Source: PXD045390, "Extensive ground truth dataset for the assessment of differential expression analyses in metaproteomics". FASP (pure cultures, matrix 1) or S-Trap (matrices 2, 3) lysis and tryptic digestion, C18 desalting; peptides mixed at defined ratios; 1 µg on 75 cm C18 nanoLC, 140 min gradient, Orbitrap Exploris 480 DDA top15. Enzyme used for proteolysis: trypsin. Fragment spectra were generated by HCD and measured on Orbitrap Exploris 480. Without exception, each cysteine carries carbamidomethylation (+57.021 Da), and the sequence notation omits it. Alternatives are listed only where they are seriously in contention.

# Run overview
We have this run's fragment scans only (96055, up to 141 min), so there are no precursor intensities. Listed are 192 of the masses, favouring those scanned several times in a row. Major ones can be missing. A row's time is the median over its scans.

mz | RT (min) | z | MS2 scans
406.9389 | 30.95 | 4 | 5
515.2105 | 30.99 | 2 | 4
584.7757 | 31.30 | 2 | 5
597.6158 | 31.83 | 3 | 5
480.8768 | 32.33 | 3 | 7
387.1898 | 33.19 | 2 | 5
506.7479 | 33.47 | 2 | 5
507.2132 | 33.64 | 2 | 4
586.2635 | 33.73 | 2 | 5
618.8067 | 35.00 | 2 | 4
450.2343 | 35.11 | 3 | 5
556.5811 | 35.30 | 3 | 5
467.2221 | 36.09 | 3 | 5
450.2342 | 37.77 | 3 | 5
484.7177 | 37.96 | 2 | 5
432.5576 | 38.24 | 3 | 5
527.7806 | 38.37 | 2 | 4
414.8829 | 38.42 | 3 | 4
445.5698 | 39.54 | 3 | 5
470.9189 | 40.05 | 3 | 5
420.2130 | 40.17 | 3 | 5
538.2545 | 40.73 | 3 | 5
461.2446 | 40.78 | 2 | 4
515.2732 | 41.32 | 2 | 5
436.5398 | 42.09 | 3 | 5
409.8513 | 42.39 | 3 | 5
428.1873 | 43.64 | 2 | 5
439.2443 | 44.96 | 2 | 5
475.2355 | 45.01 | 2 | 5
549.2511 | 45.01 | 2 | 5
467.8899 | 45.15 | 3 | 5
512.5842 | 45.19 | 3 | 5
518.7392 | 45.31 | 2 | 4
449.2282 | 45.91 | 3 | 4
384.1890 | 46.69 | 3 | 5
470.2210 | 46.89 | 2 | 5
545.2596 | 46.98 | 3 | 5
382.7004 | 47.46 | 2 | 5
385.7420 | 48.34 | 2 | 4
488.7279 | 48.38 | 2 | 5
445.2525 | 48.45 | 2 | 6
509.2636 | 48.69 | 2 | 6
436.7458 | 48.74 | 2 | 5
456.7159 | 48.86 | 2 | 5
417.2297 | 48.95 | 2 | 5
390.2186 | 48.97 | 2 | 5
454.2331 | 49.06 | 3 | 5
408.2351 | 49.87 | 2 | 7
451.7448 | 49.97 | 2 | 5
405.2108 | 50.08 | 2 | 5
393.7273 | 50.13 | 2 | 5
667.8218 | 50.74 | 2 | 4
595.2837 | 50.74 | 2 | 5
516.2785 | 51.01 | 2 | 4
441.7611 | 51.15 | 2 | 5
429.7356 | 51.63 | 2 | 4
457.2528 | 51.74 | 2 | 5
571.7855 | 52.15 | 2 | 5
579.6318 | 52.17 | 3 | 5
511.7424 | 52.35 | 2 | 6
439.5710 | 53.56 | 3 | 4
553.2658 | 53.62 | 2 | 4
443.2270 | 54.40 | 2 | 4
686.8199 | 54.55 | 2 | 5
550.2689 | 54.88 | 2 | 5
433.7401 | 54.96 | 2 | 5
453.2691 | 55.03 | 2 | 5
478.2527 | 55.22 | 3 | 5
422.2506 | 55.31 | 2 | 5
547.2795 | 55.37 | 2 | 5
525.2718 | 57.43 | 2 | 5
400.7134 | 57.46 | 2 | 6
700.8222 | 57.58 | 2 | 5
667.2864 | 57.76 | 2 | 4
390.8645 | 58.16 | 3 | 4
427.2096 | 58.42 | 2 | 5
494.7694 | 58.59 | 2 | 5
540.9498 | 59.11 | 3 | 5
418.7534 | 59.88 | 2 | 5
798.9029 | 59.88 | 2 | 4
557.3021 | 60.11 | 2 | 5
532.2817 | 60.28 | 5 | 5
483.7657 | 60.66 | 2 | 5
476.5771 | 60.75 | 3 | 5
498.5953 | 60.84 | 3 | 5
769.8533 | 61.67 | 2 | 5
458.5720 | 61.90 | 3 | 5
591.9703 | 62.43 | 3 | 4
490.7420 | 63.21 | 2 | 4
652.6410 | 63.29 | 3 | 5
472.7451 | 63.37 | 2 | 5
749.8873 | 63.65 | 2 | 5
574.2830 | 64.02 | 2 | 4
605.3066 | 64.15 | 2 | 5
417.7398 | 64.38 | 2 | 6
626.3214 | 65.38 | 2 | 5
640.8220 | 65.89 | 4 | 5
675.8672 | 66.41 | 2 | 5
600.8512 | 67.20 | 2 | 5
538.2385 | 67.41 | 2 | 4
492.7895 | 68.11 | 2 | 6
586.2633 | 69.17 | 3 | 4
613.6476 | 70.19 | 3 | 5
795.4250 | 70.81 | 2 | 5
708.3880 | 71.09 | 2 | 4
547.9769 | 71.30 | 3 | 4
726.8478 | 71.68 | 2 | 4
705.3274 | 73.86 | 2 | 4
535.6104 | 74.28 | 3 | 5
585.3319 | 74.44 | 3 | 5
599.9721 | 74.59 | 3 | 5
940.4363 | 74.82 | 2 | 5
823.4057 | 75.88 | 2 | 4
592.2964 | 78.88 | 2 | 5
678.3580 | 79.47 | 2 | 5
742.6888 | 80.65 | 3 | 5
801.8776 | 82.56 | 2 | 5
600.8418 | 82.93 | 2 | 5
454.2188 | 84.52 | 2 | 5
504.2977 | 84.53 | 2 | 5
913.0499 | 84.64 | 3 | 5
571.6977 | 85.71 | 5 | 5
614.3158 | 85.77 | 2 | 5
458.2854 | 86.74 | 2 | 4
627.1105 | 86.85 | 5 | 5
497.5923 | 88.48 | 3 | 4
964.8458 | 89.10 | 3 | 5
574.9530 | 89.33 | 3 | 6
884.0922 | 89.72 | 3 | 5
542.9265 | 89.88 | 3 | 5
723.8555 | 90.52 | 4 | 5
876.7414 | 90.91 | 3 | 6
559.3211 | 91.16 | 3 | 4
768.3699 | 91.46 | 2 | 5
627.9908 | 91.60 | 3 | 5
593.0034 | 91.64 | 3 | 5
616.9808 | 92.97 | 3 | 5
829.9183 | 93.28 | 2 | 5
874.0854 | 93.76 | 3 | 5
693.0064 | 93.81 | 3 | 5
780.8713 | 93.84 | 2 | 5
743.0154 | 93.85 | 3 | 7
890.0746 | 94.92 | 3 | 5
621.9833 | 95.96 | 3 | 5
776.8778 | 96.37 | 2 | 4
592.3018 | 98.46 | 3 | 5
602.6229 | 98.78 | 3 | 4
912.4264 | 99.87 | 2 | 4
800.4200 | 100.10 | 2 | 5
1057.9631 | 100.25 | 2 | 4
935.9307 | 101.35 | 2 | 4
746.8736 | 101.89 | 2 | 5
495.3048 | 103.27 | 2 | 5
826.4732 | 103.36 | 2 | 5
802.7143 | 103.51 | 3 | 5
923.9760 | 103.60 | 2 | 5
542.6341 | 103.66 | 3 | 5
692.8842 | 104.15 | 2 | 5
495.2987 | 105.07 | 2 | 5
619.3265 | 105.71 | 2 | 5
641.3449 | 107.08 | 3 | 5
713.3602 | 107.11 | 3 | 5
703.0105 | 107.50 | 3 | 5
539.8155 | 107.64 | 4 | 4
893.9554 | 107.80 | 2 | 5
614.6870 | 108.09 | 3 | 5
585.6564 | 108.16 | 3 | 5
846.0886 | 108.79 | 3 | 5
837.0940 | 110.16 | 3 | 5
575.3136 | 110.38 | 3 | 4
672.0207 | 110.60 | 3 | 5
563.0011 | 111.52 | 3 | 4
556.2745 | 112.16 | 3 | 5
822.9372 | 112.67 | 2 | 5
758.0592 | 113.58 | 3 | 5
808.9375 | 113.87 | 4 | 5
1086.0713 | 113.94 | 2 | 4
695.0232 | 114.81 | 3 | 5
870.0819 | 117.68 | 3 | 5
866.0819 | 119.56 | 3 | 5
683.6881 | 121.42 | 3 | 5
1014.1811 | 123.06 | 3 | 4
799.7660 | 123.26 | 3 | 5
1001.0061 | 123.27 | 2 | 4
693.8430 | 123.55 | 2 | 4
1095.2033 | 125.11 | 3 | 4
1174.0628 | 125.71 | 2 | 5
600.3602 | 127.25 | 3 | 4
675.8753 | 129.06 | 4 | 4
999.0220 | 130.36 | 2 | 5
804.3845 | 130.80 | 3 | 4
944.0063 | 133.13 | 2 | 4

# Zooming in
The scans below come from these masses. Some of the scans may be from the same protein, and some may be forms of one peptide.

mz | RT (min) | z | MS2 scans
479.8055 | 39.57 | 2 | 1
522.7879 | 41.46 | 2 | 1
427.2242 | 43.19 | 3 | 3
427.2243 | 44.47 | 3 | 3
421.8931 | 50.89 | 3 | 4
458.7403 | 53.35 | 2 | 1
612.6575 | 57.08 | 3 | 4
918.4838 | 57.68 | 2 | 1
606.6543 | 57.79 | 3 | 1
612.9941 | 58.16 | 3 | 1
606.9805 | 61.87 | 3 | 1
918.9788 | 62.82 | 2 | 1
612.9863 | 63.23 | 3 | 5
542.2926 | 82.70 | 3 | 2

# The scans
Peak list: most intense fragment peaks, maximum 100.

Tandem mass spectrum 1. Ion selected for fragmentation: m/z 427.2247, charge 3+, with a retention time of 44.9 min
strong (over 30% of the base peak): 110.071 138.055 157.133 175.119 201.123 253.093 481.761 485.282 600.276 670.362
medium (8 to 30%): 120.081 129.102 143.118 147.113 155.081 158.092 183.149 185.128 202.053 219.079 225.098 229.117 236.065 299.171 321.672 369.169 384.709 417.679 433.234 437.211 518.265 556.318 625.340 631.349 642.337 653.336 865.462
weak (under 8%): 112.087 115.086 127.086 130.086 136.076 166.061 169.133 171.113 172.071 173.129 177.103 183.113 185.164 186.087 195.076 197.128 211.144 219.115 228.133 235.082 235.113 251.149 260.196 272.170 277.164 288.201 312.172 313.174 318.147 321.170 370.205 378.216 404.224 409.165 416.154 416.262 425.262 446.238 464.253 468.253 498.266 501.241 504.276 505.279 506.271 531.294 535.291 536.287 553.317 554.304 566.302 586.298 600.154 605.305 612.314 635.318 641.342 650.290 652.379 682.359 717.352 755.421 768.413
Sequence: AM[Oxidation]VPPHINAGTR, firm
Assigned peaks:
ion	m/z
H immonium	110.071
R-NH3 immonium	112.087
b2-CH4SO	155.081
y1-NH3	158.092
y1	175.119
b2	219.079
b3	318.147
y7++	384.709
y4	404.224
y8++	433.234
y9++	481.761
y5-NH3	501.241
y5	518.265
y10++	531.294
y6	631.349
y7	768.413
y8	865.462

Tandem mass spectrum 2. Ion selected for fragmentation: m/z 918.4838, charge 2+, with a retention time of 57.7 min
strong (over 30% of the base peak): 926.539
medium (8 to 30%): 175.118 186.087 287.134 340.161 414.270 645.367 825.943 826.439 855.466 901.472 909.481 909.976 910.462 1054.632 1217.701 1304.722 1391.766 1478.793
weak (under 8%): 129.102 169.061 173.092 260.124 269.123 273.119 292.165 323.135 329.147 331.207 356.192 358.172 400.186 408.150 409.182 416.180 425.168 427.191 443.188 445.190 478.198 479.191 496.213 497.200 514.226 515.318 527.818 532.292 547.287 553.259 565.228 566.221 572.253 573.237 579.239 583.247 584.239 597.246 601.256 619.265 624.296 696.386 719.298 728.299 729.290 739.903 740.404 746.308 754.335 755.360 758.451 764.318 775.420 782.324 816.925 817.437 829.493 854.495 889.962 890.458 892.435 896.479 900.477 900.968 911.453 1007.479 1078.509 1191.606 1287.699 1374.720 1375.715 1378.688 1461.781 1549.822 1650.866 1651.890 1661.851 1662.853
Sequence: GQTASSSYKPAILSNGVR, firm
Assigned peaks:
ion	m/z
b2-NH3	169.061
internal-TA	173.092
y1	175.118
b2	186.087
internal-TAS	260.124
b3-H2O	269.123
b3	287.134
internal-YK	292.165
y3	331.207
b4-H2O	340.161
b4	358.172
internal-SSSY	425.168
b5-H2O	427.191
b6-H2O	514.226
y10++	527.818
y5	532.292
b7-H2O	601.256
b7	619.265
y6	645.367
y13++	696.386
y14++	739.903
y14++ 13C	740.404
a8	754.335
y7	758.451
b8-H2O	764.318
y15++	775.420
b8	782.324
y16-H2O++	816.925
y16-NH3++	817.437
y16++	825.943
y16++ 13C	826.439
y8	829.493
y17++	889.962
y17++ 13C	890.458
precursor-H2O++	909.481
precursor-NH3++	909.976
y9	926.539
b10	1007.479
y10	1054.632
b11	1078.509
b12	1191.606
y11	1217.701
y12-NH3	1287.699
y12	1304.722
y13-NH3	1374.720
y13-NH3 13C	1375.715
y13	1391.766
y14-NH3	1461.781
y14	1478.793
y15	1549.822
y16	1650.866
b17	1661.851
b17 13C	1662.853

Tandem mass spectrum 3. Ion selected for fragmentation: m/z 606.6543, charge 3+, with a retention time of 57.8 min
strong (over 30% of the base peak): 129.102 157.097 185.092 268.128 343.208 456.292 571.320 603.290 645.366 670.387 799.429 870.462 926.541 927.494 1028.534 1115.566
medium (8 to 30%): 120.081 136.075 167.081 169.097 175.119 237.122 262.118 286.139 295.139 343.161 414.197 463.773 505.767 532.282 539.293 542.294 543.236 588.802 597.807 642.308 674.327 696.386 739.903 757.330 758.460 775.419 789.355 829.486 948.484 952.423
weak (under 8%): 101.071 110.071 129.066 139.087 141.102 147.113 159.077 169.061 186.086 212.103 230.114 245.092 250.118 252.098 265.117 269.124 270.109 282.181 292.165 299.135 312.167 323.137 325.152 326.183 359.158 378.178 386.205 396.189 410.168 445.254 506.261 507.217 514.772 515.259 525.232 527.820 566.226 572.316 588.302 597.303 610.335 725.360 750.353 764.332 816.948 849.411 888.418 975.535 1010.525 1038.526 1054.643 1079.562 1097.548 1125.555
Against scan 2, the neutral mass is about 18.01 Da lighter. Recurring here: that scan's y7, y8, y9, y10, y10++, y13++, y14++ and y15++. Moved by the same mass, divided by the ion's charge: scan 2's b3 to 269.124, y16++ to 816.948.
Sequence: GQT[Dehydrated]ASSSYKPAILSNGVR, good
Assigned peaks:
ion	m/z
Q immonium	101.071
Y immonium	136.075
b2-NH3	169.061
y1	175.119
b2	186.086
b3-NH3	252.098
b3	269.124
b4-NH3	323.137
b5-NH3	410.168
y4	445.254
y9++	463.773
y5-NH3	515.259
y10++	527.820
y5	532.282
y6	645.366
y13++	696.386
y14++	739.903
y7	758.460
y15++	775.419
y16++	816.948
y8	829.486
y9	926.541
y10	1054.643

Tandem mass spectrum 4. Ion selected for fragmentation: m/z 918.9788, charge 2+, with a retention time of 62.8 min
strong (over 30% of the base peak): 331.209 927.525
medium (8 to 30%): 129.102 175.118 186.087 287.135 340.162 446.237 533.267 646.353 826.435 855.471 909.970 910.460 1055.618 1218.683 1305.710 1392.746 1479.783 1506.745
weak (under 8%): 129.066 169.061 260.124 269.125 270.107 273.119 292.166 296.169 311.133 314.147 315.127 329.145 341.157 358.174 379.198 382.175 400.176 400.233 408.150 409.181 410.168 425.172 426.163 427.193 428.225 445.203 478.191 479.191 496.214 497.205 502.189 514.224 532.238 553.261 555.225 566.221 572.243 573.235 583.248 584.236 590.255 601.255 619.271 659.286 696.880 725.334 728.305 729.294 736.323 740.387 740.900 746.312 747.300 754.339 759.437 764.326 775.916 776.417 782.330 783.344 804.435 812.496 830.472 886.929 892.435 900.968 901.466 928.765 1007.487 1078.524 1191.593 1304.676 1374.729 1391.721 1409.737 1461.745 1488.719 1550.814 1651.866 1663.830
Relative to scan 2, this peptide measures about 0.99 Da heavier. Recurring here: scan 2's b4, b7, b8, b10, b11, b12, y1 and y3. Moved by the same mass: that scan's y6 to 646.353, y7 to 759.437, y8 to 830.472, y9 to 927.525, y10 to 1055.618.
Sequence: GQTASSSYKPAILSN[Deamidated]GVR, firm
Assigned peaks:
ion	m/z
b2-NH3	169.061
y1	175.118
b2	186.087
internal-TAS	260.124
b3-H2O	269.125
b3-NH3	270.107
b3	287.135
internal-YK	292.166
y3	331.209
b4-H2O	340.162
b4	358.174
internal-SYK	379.198
b5-H2O	427.193
y4-H2O	428.225
b5	445.203
y4	446.237
b6-H2O	514.224
b6	532.238
y5	533.267
b7-H2O	601.255
b7	619.271
y6	646.353
y13++	696.880
y14++	740.387
a8	754.339
y7	759.437
b8-H2O	764.326
y15++	775.916
y15++ 13C	776.417
b8	782.330
y16++	826.435
y8	830.472
precursor-H2O++	909.970
precursor-NH3++	910.460
y9	927.525
b10	1007.487
y10	1055.618
b11	1078.524
b12	1191.593
y11	1218.683
b13	1304.676
y12	1305.710
y13-H2O	1374.729
b14	1391.721
y13	1392.746
y14	1479.783
b15-H2O	1488.719
b15	1506.745
y15	1550.814
y16	1651.866

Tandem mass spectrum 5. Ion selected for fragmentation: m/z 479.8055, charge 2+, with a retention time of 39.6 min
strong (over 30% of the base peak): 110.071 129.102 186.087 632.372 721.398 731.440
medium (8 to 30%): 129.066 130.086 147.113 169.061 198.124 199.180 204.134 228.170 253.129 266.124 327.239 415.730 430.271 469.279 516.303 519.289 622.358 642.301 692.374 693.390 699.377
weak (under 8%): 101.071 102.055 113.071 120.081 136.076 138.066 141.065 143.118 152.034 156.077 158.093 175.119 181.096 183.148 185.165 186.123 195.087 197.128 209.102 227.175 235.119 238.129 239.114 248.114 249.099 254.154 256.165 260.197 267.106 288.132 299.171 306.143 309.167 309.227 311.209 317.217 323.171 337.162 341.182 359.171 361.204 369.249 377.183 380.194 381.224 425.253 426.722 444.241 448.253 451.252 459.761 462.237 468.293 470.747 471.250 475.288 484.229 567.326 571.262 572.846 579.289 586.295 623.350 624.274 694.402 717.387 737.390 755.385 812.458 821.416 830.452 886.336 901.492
Sequence: VKVIASSVR, firm
Assigned peaks:
ion	m/z
y1-NH3	158.093
y1	175.119
b2	228.170
b3-H2O	309.227
b3	327.239
y8++	430.271
y4	448.253
y5	519.289
y6	632.372
y7	731.440
Probable second peptide in the scan: AGHAFSAIGK, charge 2, m/z 479.76; its peaks: b2 129.066, y1 147.113, y2 204.134, b3 266.124, y3 317.217, b4 337.162, y5 475.288, b5 484.229, b6 571.262, y6 622.358, b7 642.301, y7 693.390, b8 755.385, y8 830.452

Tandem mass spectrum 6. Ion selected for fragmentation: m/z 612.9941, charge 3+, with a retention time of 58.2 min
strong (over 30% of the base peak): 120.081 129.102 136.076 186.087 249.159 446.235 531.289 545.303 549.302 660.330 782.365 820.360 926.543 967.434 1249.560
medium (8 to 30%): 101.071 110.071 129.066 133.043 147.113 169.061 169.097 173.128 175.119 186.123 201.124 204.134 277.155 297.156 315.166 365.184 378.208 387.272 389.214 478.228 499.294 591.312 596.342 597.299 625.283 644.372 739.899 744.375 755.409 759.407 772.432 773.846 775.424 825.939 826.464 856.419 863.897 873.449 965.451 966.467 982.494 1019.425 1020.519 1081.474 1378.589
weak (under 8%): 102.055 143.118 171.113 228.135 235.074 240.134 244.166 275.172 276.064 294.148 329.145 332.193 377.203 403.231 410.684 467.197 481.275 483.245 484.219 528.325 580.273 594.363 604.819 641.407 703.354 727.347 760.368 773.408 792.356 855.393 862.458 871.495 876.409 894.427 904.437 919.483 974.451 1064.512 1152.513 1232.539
Sequence: GQTASSSYKPAILSNGVR isolated at M+1, tentative
Assigned peaks:
ion	m/z
Q immonium	101.071
Y immonium	136.076
b2-NH3	169.061
y1	175.119
b2	186.087
y14++	739.899
b15-H2O++	744.375
y15++	775.424
y16++	825.939
y9	926.543

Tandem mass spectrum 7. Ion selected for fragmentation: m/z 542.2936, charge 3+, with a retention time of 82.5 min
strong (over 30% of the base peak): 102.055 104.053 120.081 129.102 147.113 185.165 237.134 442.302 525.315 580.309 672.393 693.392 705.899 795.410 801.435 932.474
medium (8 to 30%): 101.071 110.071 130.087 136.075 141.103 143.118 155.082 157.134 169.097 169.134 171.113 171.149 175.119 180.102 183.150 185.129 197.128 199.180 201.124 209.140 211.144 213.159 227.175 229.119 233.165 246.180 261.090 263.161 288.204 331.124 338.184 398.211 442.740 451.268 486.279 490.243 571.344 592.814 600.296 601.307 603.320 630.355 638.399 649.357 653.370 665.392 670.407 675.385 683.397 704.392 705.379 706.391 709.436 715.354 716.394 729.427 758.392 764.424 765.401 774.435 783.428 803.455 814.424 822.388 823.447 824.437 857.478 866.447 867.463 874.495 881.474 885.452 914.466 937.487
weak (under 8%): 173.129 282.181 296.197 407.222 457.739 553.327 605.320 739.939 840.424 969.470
Sequence: HVTLEIMETEPVVK, firm
Assigned peaks:
ion	m/z
E immonium	102.055
M immonium	104.053
H immonium	110.071
y1-H2O	129.102
y1-NH3	130.087
y1	147.113
y3++	173.129
a2	209.140
b2	237.134
y2	246.180
internal-PVV	296.197
b3	338.184
y4	442.302
b4	451.268
y8-H2O++	457.739
y5	571.344
b5	580.309
y6	672.393
b6-H2O	675.385
b6	693.392
y7-H2O	783.428
y7	801.435
b7	824.437
y8-H2O	914.466
y8	932.474

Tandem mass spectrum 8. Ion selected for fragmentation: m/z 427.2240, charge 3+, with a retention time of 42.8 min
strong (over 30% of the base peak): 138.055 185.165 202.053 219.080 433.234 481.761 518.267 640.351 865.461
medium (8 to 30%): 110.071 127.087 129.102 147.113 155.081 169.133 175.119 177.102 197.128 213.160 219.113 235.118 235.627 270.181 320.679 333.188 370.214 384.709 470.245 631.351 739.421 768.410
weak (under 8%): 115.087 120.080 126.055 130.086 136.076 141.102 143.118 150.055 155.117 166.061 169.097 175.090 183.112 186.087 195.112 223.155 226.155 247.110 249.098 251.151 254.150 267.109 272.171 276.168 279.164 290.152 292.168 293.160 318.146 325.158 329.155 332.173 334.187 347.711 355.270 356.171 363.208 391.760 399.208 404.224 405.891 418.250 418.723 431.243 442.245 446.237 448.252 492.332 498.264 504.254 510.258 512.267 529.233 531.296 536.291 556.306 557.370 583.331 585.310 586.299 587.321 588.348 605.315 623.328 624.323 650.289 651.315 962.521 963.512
The same precursor as scan 1, but 2 min earlier. Recurring here: that scan's y5, y6, y7, y7++, y8, y8++, y9++ and y10++.
Sequence: AM[Oxidation]VPPHINAGTR, firm
Assigned peaks:
ion	m/z
H immonium	110.071
b2-CH4SO	155.081
y1	175.119
b2	219.080
b3-CH4SO	254.150
y2	276.168
a3	290.152
b3	318.146
b6++	325.158
internal-PPH	332.173
y3	333.188
y7++	384.709
y4	404.224
precursor-CH4SO+++	405.891
internal-VPPH	431.243
y8++	433.234
b5-CH4SO	448.252
y9++	481.761
y5	518.267
y10++	531.296
b6-CH4SO	585.310
y6	631.351
y7	768.410
y8	865.461
y9	962.521

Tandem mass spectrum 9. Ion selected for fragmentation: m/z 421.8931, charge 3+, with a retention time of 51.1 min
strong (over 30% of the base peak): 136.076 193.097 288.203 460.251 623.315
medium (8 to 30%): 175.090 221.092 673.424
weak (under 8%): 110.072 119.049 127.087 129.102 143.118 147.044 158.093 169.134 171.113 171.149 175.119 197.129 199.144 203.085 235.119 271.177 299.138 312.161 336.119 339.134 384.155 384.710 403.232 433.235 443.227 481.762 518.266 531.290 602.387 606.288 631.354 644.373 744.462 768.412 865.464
Against scan 8, this peptide measures about 15.99 Da lighter. The peaks in common include that scan's y5, y6, y7, y7++, y8, y8++, y9++ and y10++. Shifted by that mass: scan 8's b2 to 203.085.
Sequence: AMVPPHINAGTR, good
Assigned peaks:
ion	m/z
H immonium	110.072
y1-NH3	158.093
a2	175.090
y1	175.119
b2	203.085
y7++	384.710
y8++	433.235
y9++	481.762
y5	518.266
y10++	531.290
y6	631.354
y7	768.412
y8	865.464
Probable second peptide in the scan: GYYGDLR, charge 2, m/z 422.20; its peaks: b2 221.092, y2 288.203, b3 384.155, y3 403.232, y4 460.251, y5 623.315

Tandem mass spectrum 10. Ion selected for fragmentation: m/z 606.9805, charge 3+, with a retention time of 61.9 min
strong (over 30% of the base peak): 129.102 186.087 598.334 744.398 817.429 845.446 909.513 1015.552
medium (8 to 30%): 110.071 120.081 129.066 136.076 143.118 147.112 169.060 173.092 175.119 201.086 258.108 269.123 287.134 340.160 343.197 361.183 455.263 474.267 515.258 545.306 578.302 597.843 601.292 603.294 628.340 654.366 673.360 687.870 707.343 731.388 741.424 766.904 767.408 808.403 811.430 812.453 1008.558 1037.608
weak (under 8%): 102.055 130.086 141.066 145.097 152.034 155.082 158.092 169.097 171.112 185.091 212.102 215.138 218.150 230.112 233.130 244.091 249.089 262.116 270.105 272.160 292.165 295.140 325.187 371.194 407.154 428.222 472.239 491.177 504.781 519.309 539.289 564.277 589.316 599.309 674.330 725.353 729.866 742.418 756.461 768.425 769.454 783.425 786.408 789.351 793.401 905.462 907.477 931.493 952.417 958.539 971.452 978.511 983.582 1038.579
Relative to scan 2, this peptide measures about 17.03 Da lighter. Shared peaks include scan 2's b2, b3 and y1. Moved by the same mass: scan 2's y5 to 515.258, y6 to 628.340, y7 to 741.424, y9 to 909.513, y10 to 1037.608.
Sequence: GQTASSSYKPAILSN[Ammonia-loss]GVR, fair
Assigned peaks:
ion	m/z
Y immonium	136.076
a2	158.092
b2-NH3	169.060
y1	175.119
b2	186.087
b3-H2O	269.123
b3-NH3	270.105
b3	287.134
b4-H2O	340.160
y4	428.222
y9++	455.263
y5	515.258
y10++	519.309
y6	628.340
y13++	687.870
y14++	731.388
y7	741.424
y15++	766.904
y15++ 13C	767.408
y16++	817.429
y9	909.513
y10	1037.608

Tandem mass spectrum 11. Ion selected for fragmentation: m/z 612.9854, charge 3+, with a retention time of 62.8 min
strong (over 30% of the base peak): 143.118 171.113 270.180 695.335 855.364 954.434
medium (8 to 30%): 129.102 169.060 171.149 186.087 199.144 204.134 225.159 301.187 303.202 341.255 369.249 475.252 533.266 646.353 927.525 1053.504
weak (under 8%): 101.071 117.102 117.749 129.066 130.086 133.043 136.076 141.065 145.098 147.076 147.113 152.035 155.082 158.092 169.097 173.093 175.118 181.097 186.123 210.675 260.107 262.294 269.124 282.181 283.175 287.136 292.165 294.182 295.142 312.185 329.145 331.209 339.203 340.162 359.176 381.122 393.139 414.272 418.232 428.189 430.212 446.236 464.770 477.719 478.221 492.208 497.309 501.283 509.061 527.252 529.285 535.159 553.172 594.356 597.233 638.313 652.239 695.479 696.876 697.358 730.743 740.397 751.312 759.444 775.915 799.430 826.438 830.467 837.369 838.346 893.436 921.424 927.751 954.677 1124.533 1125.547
Same neutral mass as scan 4, in a different charge state and at about the same time. Recurring here: that scan's y6, y7, y8, y9, y13++, y14++, y15++ and y16++.
Sequence: GQTASSSYKPAILSN[Deamidated]GVR, good
Assigned peaks:
ion	m/z
Q immonium	101.071
Y immonium	136.076
a2	158.092
b2-NH3	169.060
y1	175.118
b2	186.087
b3-H2O	269.124
b3	287.136
y3	331.209
b4-H2O	340.162
y4	446.236
y5	533.266
y6	646.353
y13++	696.876
y14++	740.397
y7	759.444
y15++	775.915
y16++	826.438
y8	830.467
y9	927.525

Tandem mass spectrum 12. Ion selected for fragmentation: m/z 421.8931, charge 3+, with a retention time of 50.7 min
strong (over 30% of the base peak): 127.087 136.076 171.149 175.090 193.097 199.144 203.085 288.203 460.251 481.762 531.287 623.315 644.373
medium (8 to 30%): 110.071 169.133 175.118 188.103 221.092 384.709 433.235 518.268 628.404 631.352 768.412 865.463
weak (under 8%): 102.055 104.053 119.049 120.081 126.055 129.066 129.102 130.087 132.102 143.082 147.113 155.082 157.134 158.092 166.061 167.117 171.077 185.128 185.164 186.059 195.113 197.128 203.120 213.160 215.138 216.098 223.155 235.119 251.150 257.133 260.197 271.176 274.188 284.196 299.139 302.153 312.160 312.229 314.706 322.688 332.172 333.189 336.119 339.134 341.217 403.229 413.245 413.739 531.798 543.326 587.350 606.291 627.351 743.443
The same precursor as scan 9 and at about the same time. The peaks in common include scan 9's y1, y5, y6, y7, y7++, y8, y8++ and y9++.
Sequence: AMVPPHINAGTR, firm
Assigned peaks:
ion	m/z
M immonium	104.053
H immonium	110.071
y1-NH3	158.092
a2	175.090
y1	175.118
b2	203.085
b3	302.153
internal-PPH	332.172
y3	333.189
y7++	384.709
y8++	433.235
y9++	481.762
y5	518.268
y6	631.352
y7	768.412
y8	865.463
Probable second peptide in the scan: VVIAGEVR, charge 2, m/z 421.76; its peaks: b2 199.144, y2 274.188, b3 312.229, y3 403.229, y4 460.251, y5 531.287, y6 644.373, y7 743.443

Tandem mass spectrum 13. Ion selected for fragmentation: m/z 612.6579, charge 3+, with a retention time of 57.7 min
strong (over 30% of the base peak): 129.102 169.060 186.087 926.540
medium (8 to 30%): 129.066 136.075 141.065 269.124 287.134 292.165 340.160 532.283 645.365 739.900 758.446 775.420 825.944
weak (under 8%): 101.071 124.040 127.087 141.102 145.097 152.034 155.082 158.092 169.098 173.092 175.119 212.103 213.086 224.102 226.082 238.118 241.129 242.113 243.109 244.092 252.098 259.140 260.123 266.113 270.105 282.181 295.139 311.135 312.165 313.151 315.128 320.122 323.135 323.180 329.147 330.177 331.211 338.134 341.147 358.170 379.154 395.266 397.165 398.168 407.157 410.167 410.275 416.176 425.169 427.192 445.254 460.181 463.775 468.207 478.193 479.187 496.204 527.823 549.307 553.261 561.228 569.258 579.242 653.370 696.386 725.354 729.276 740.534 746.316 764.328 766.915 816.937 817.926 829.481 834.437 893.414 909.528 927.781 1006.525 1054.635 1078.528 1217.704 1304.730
Same neutral mass as scan 2, in a different charge state and at about the same time. Recurring here: that scan's y10, y10++, y11, y12, y13++, y14++, y15++ and y16++.
Sequence: GQTASSSYKPAILSNGVR, firm
Assigned peaks:
ion	m/z
Q immonium	101.071
Y immonium	136.075
internal-PA-CO	141.102
internal-TA-CO	145.097
internal-TA-H2O	155.082
a2	158.092
b2-NH3	169.060
internal-PA	169.098
internal-TA	173.092
y1	175.119
b2	186.087
internal-TAS-H2O	242.113
a3	259.140
internal-TAS	260.123
b3-H2O	269.124
b3-NH3	270.105
internal-PAI	282.181
b3	287.134
internal-YK	292.165
internal-SSY-H2O	320.122
a4	330.177
y3	331.211
internal-SSY	338.134
b4-H2O	340.160
b4-NH3	341.147
b4	358.170
internal-PAIL	395.266
internal-KPAI	410.275
internal-SSSY	425.169
b5-H2O	427.192
y4	445.254
y9++	463.775
y10++	527.823
y5	532.283
y6	645.365
y13++	696.386
y14++	739.900
y7	758.446
b8-H2O	764.328
y15-NH3++	766.915
y15++	775.420
y16-H2O++	816.937
y16++	825.944
y8	829.481
y9	926.540
y10	1054.635
b11	1078.528
y11	1217.704
y12	1304.730

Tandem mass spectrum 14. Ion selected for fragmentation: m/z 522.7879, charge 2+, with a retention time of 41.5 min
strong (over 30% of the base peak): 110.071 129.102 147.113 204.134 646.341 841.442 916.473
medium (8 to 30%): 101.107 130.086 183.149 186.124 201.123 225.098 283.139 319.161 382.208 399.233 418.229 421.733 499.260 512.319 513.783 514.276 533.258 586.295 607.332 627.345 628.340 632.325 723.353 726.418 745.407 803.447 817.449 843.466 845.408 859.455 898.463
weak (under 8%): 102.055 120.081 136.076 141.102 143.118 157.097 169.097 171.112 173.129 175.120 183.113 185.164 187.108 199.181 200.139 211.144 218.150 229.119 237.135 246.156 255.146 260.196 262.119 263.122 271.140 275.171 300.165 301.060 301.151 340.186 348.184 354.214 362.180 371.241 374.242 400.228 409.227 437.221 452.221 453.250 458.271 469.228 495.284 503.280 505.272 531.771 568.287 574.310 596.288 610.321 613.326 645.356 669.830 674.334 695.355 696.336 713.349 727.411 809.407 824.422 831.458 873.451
Sequence: KGNVLDVDGK, firm
Assigned peaks:
ion	m/z
a1	101.107
y1-H2O	129.102
y1-NH3	130.086
y1	147.113
b2-NH3	169.097
b2	186.124
y2-NH3	187.108
internal-LD-CO	201.123
y2	204.134
internal-LD	229.119
internal-GNV	271.140
b3-NH3	283.139
b3	300.165
y3-H2O	301.151
y3	319.161
a4	371.241
b4-NH3	382.208
b4	399.233
y4	418.229
b5	512.319
precursor-H2O++	513.783
precursor-NH3++	514.276
y5	533.258
b6-NH3	610.321
b6	627.345
y6	646.341
b7	726.418
y7	745.407
b8-NH3	824.422
b8	841.442
y8	859.455
b9	898.463
y9	916.473
Probable second peptide in the scan: RLNDSHPIEEVGAK, charge 3, m/z 522.27; its peaks: y2 218.150, y3 275.171, y4 374.242, b4 499.260, y5 503.280, b5 586.295, y6 632.325, b6 723.353

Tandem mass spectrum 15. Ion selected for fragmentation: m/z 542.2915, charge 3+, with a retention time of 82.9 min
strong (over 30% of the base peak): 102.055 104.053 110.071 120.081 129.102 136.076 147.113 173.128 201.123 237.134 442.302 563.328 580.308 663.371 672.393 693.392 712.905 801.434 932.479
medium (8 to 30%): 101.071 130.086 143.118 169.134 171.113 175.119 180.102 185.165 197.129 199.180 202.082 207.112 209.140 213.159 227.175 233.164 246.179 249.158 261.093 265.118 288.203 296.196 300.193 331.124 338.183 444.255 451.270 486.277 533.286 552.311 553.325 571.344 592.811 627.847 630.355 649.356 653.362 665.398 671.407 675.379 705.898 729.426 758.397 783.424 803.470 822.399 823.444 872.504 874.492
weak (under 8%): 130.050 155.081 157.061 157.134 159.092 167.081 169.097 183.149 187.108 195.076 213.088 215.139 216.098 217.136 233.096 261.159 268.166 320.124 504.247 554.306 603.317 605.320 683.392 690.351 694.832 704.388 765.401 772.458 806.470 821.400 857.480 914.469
The same precursor as scan 7 and at about the same time. The peaks in common include that scan's y1, y2, y3++, y4, y5, y6, y7 and y8.
Sequence: HVTLEIMETEPVVK, firm
Assigned peaks:
ion	m/z
E immonium	102.055
M immonium	104.053
H immonium	110.071
y1-H2O	129.102
y1-NH3	130.086
y1	147.113
internal-PV-CO	169.134
y3++	173.128
internal-PV	197.129
internal-VT	201.123
a2	209.140
internal-TL	215.139
b2	237.134
y2	246.179
internal-PVV	296.196
b3	338.183
y4	442.302
b4	451.270
a5	552.311
y5	571.344
b5	580.308
a6	665.398
y6	672.393
b6-H2O	675.379
b12++	690.351
b6	693.392
y7-H2O	783.424
y7	801.434
y8-H2O	914.469
y8	932.479

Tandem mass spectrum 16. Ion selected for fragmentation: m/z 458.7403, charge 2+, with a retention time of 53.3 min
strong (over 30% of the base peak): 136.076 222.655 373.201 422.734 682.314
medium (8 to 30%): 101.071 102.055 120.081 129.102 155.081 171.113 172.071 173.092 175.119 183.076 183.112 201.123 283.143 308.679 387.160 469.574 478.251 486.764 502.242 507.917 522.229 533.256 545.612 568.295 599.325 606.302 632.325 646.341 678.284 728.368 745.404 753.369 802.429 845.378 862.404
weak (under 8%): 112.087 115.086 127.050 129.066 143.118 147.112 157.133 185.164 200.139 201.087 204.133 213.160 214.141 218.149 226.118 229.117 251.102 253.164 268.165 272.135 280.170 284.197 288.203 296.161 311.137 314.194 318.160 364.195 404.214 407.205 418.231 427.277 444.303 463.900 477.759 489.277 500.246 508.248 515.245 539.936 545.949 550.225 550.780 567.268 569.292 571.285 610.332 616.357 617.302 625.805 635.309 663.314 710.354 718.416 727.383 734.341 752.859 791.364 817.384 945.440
Against scan 14, the neutral mass is about 128.10 Da lighter. Shared peaks include that scan's y1, y2, y4, y5, y6 and y7. Moved by the same mass: scan 14's b3 to 172.071 (b2 here).
Sequence: GNVLDVDGK, good
Assigned peaks:
ion	m/z
y1-H2O	129.102
y1	147.112
b2	172.071
y2	204.133
y4	418.231
y5-H2O	515.245
y5	533.256
y6	646.341
y7	745.404
Probable second peptide in the scan: LGLVEGEAK, charge 2, m/z 458.26; its peaks: b2 171.113, y2 218.149, b3 284.197, y4 404.214, y6 632.325, y8 802.429

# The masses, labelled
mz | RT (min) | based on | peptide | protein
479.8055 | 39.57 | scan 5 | VKVIASSVR | efp
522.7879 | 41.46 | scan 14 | KGNVLDVDGK | efp
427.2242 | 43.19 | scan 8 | AM[Oxidation]VPPHINAGTR | efp
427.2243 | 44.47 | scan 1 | AM[Oxidation]VPPHINAGTR | efp
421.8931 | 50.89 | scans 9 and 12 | AMVPPHINAGTR | efp
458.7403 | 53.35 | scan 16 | GNVLDVDGK | efp
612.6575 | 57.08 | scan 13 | GQTASSSYKPAILSNGVR | efp
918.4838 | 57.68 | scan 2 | GQTASSSYKPAILSNGVR | efp
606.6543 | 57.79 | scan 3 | GQT[Dehydrated]ASSSYKPAILSNGVR | efp
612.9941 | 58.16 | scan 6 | GQTASSSYKPAILSNGVR isolated at M+1 (uncertain) | efp, if the peptide is right
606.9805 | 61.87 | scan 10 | GQTASSSYKPAILSN[Ammonia-loss]GVR (uncertain) | efp, if the peptide is right
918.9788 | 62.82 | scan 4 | GQTASSSYKPAILSN[Deamidated]GVR | efp
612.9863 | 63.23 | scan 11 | GQTASSSYKPAILSN[Deamidated]GVR | efp
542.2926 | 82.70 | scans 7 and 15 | HVTLEIMETEPVVK | efp

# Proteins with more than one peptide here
- Scans 1, 2, 3, 4, 5, 7, 8, 9, 11, 12, 13, 14, 15 and 16: 6 peptides of Elongation factor P (efp, Q1MAF5, Rhizobium johnstonii). These scans cover residues 2-20 and 130-173 of its 189 residues. Scans 6 and 10 may belong here too.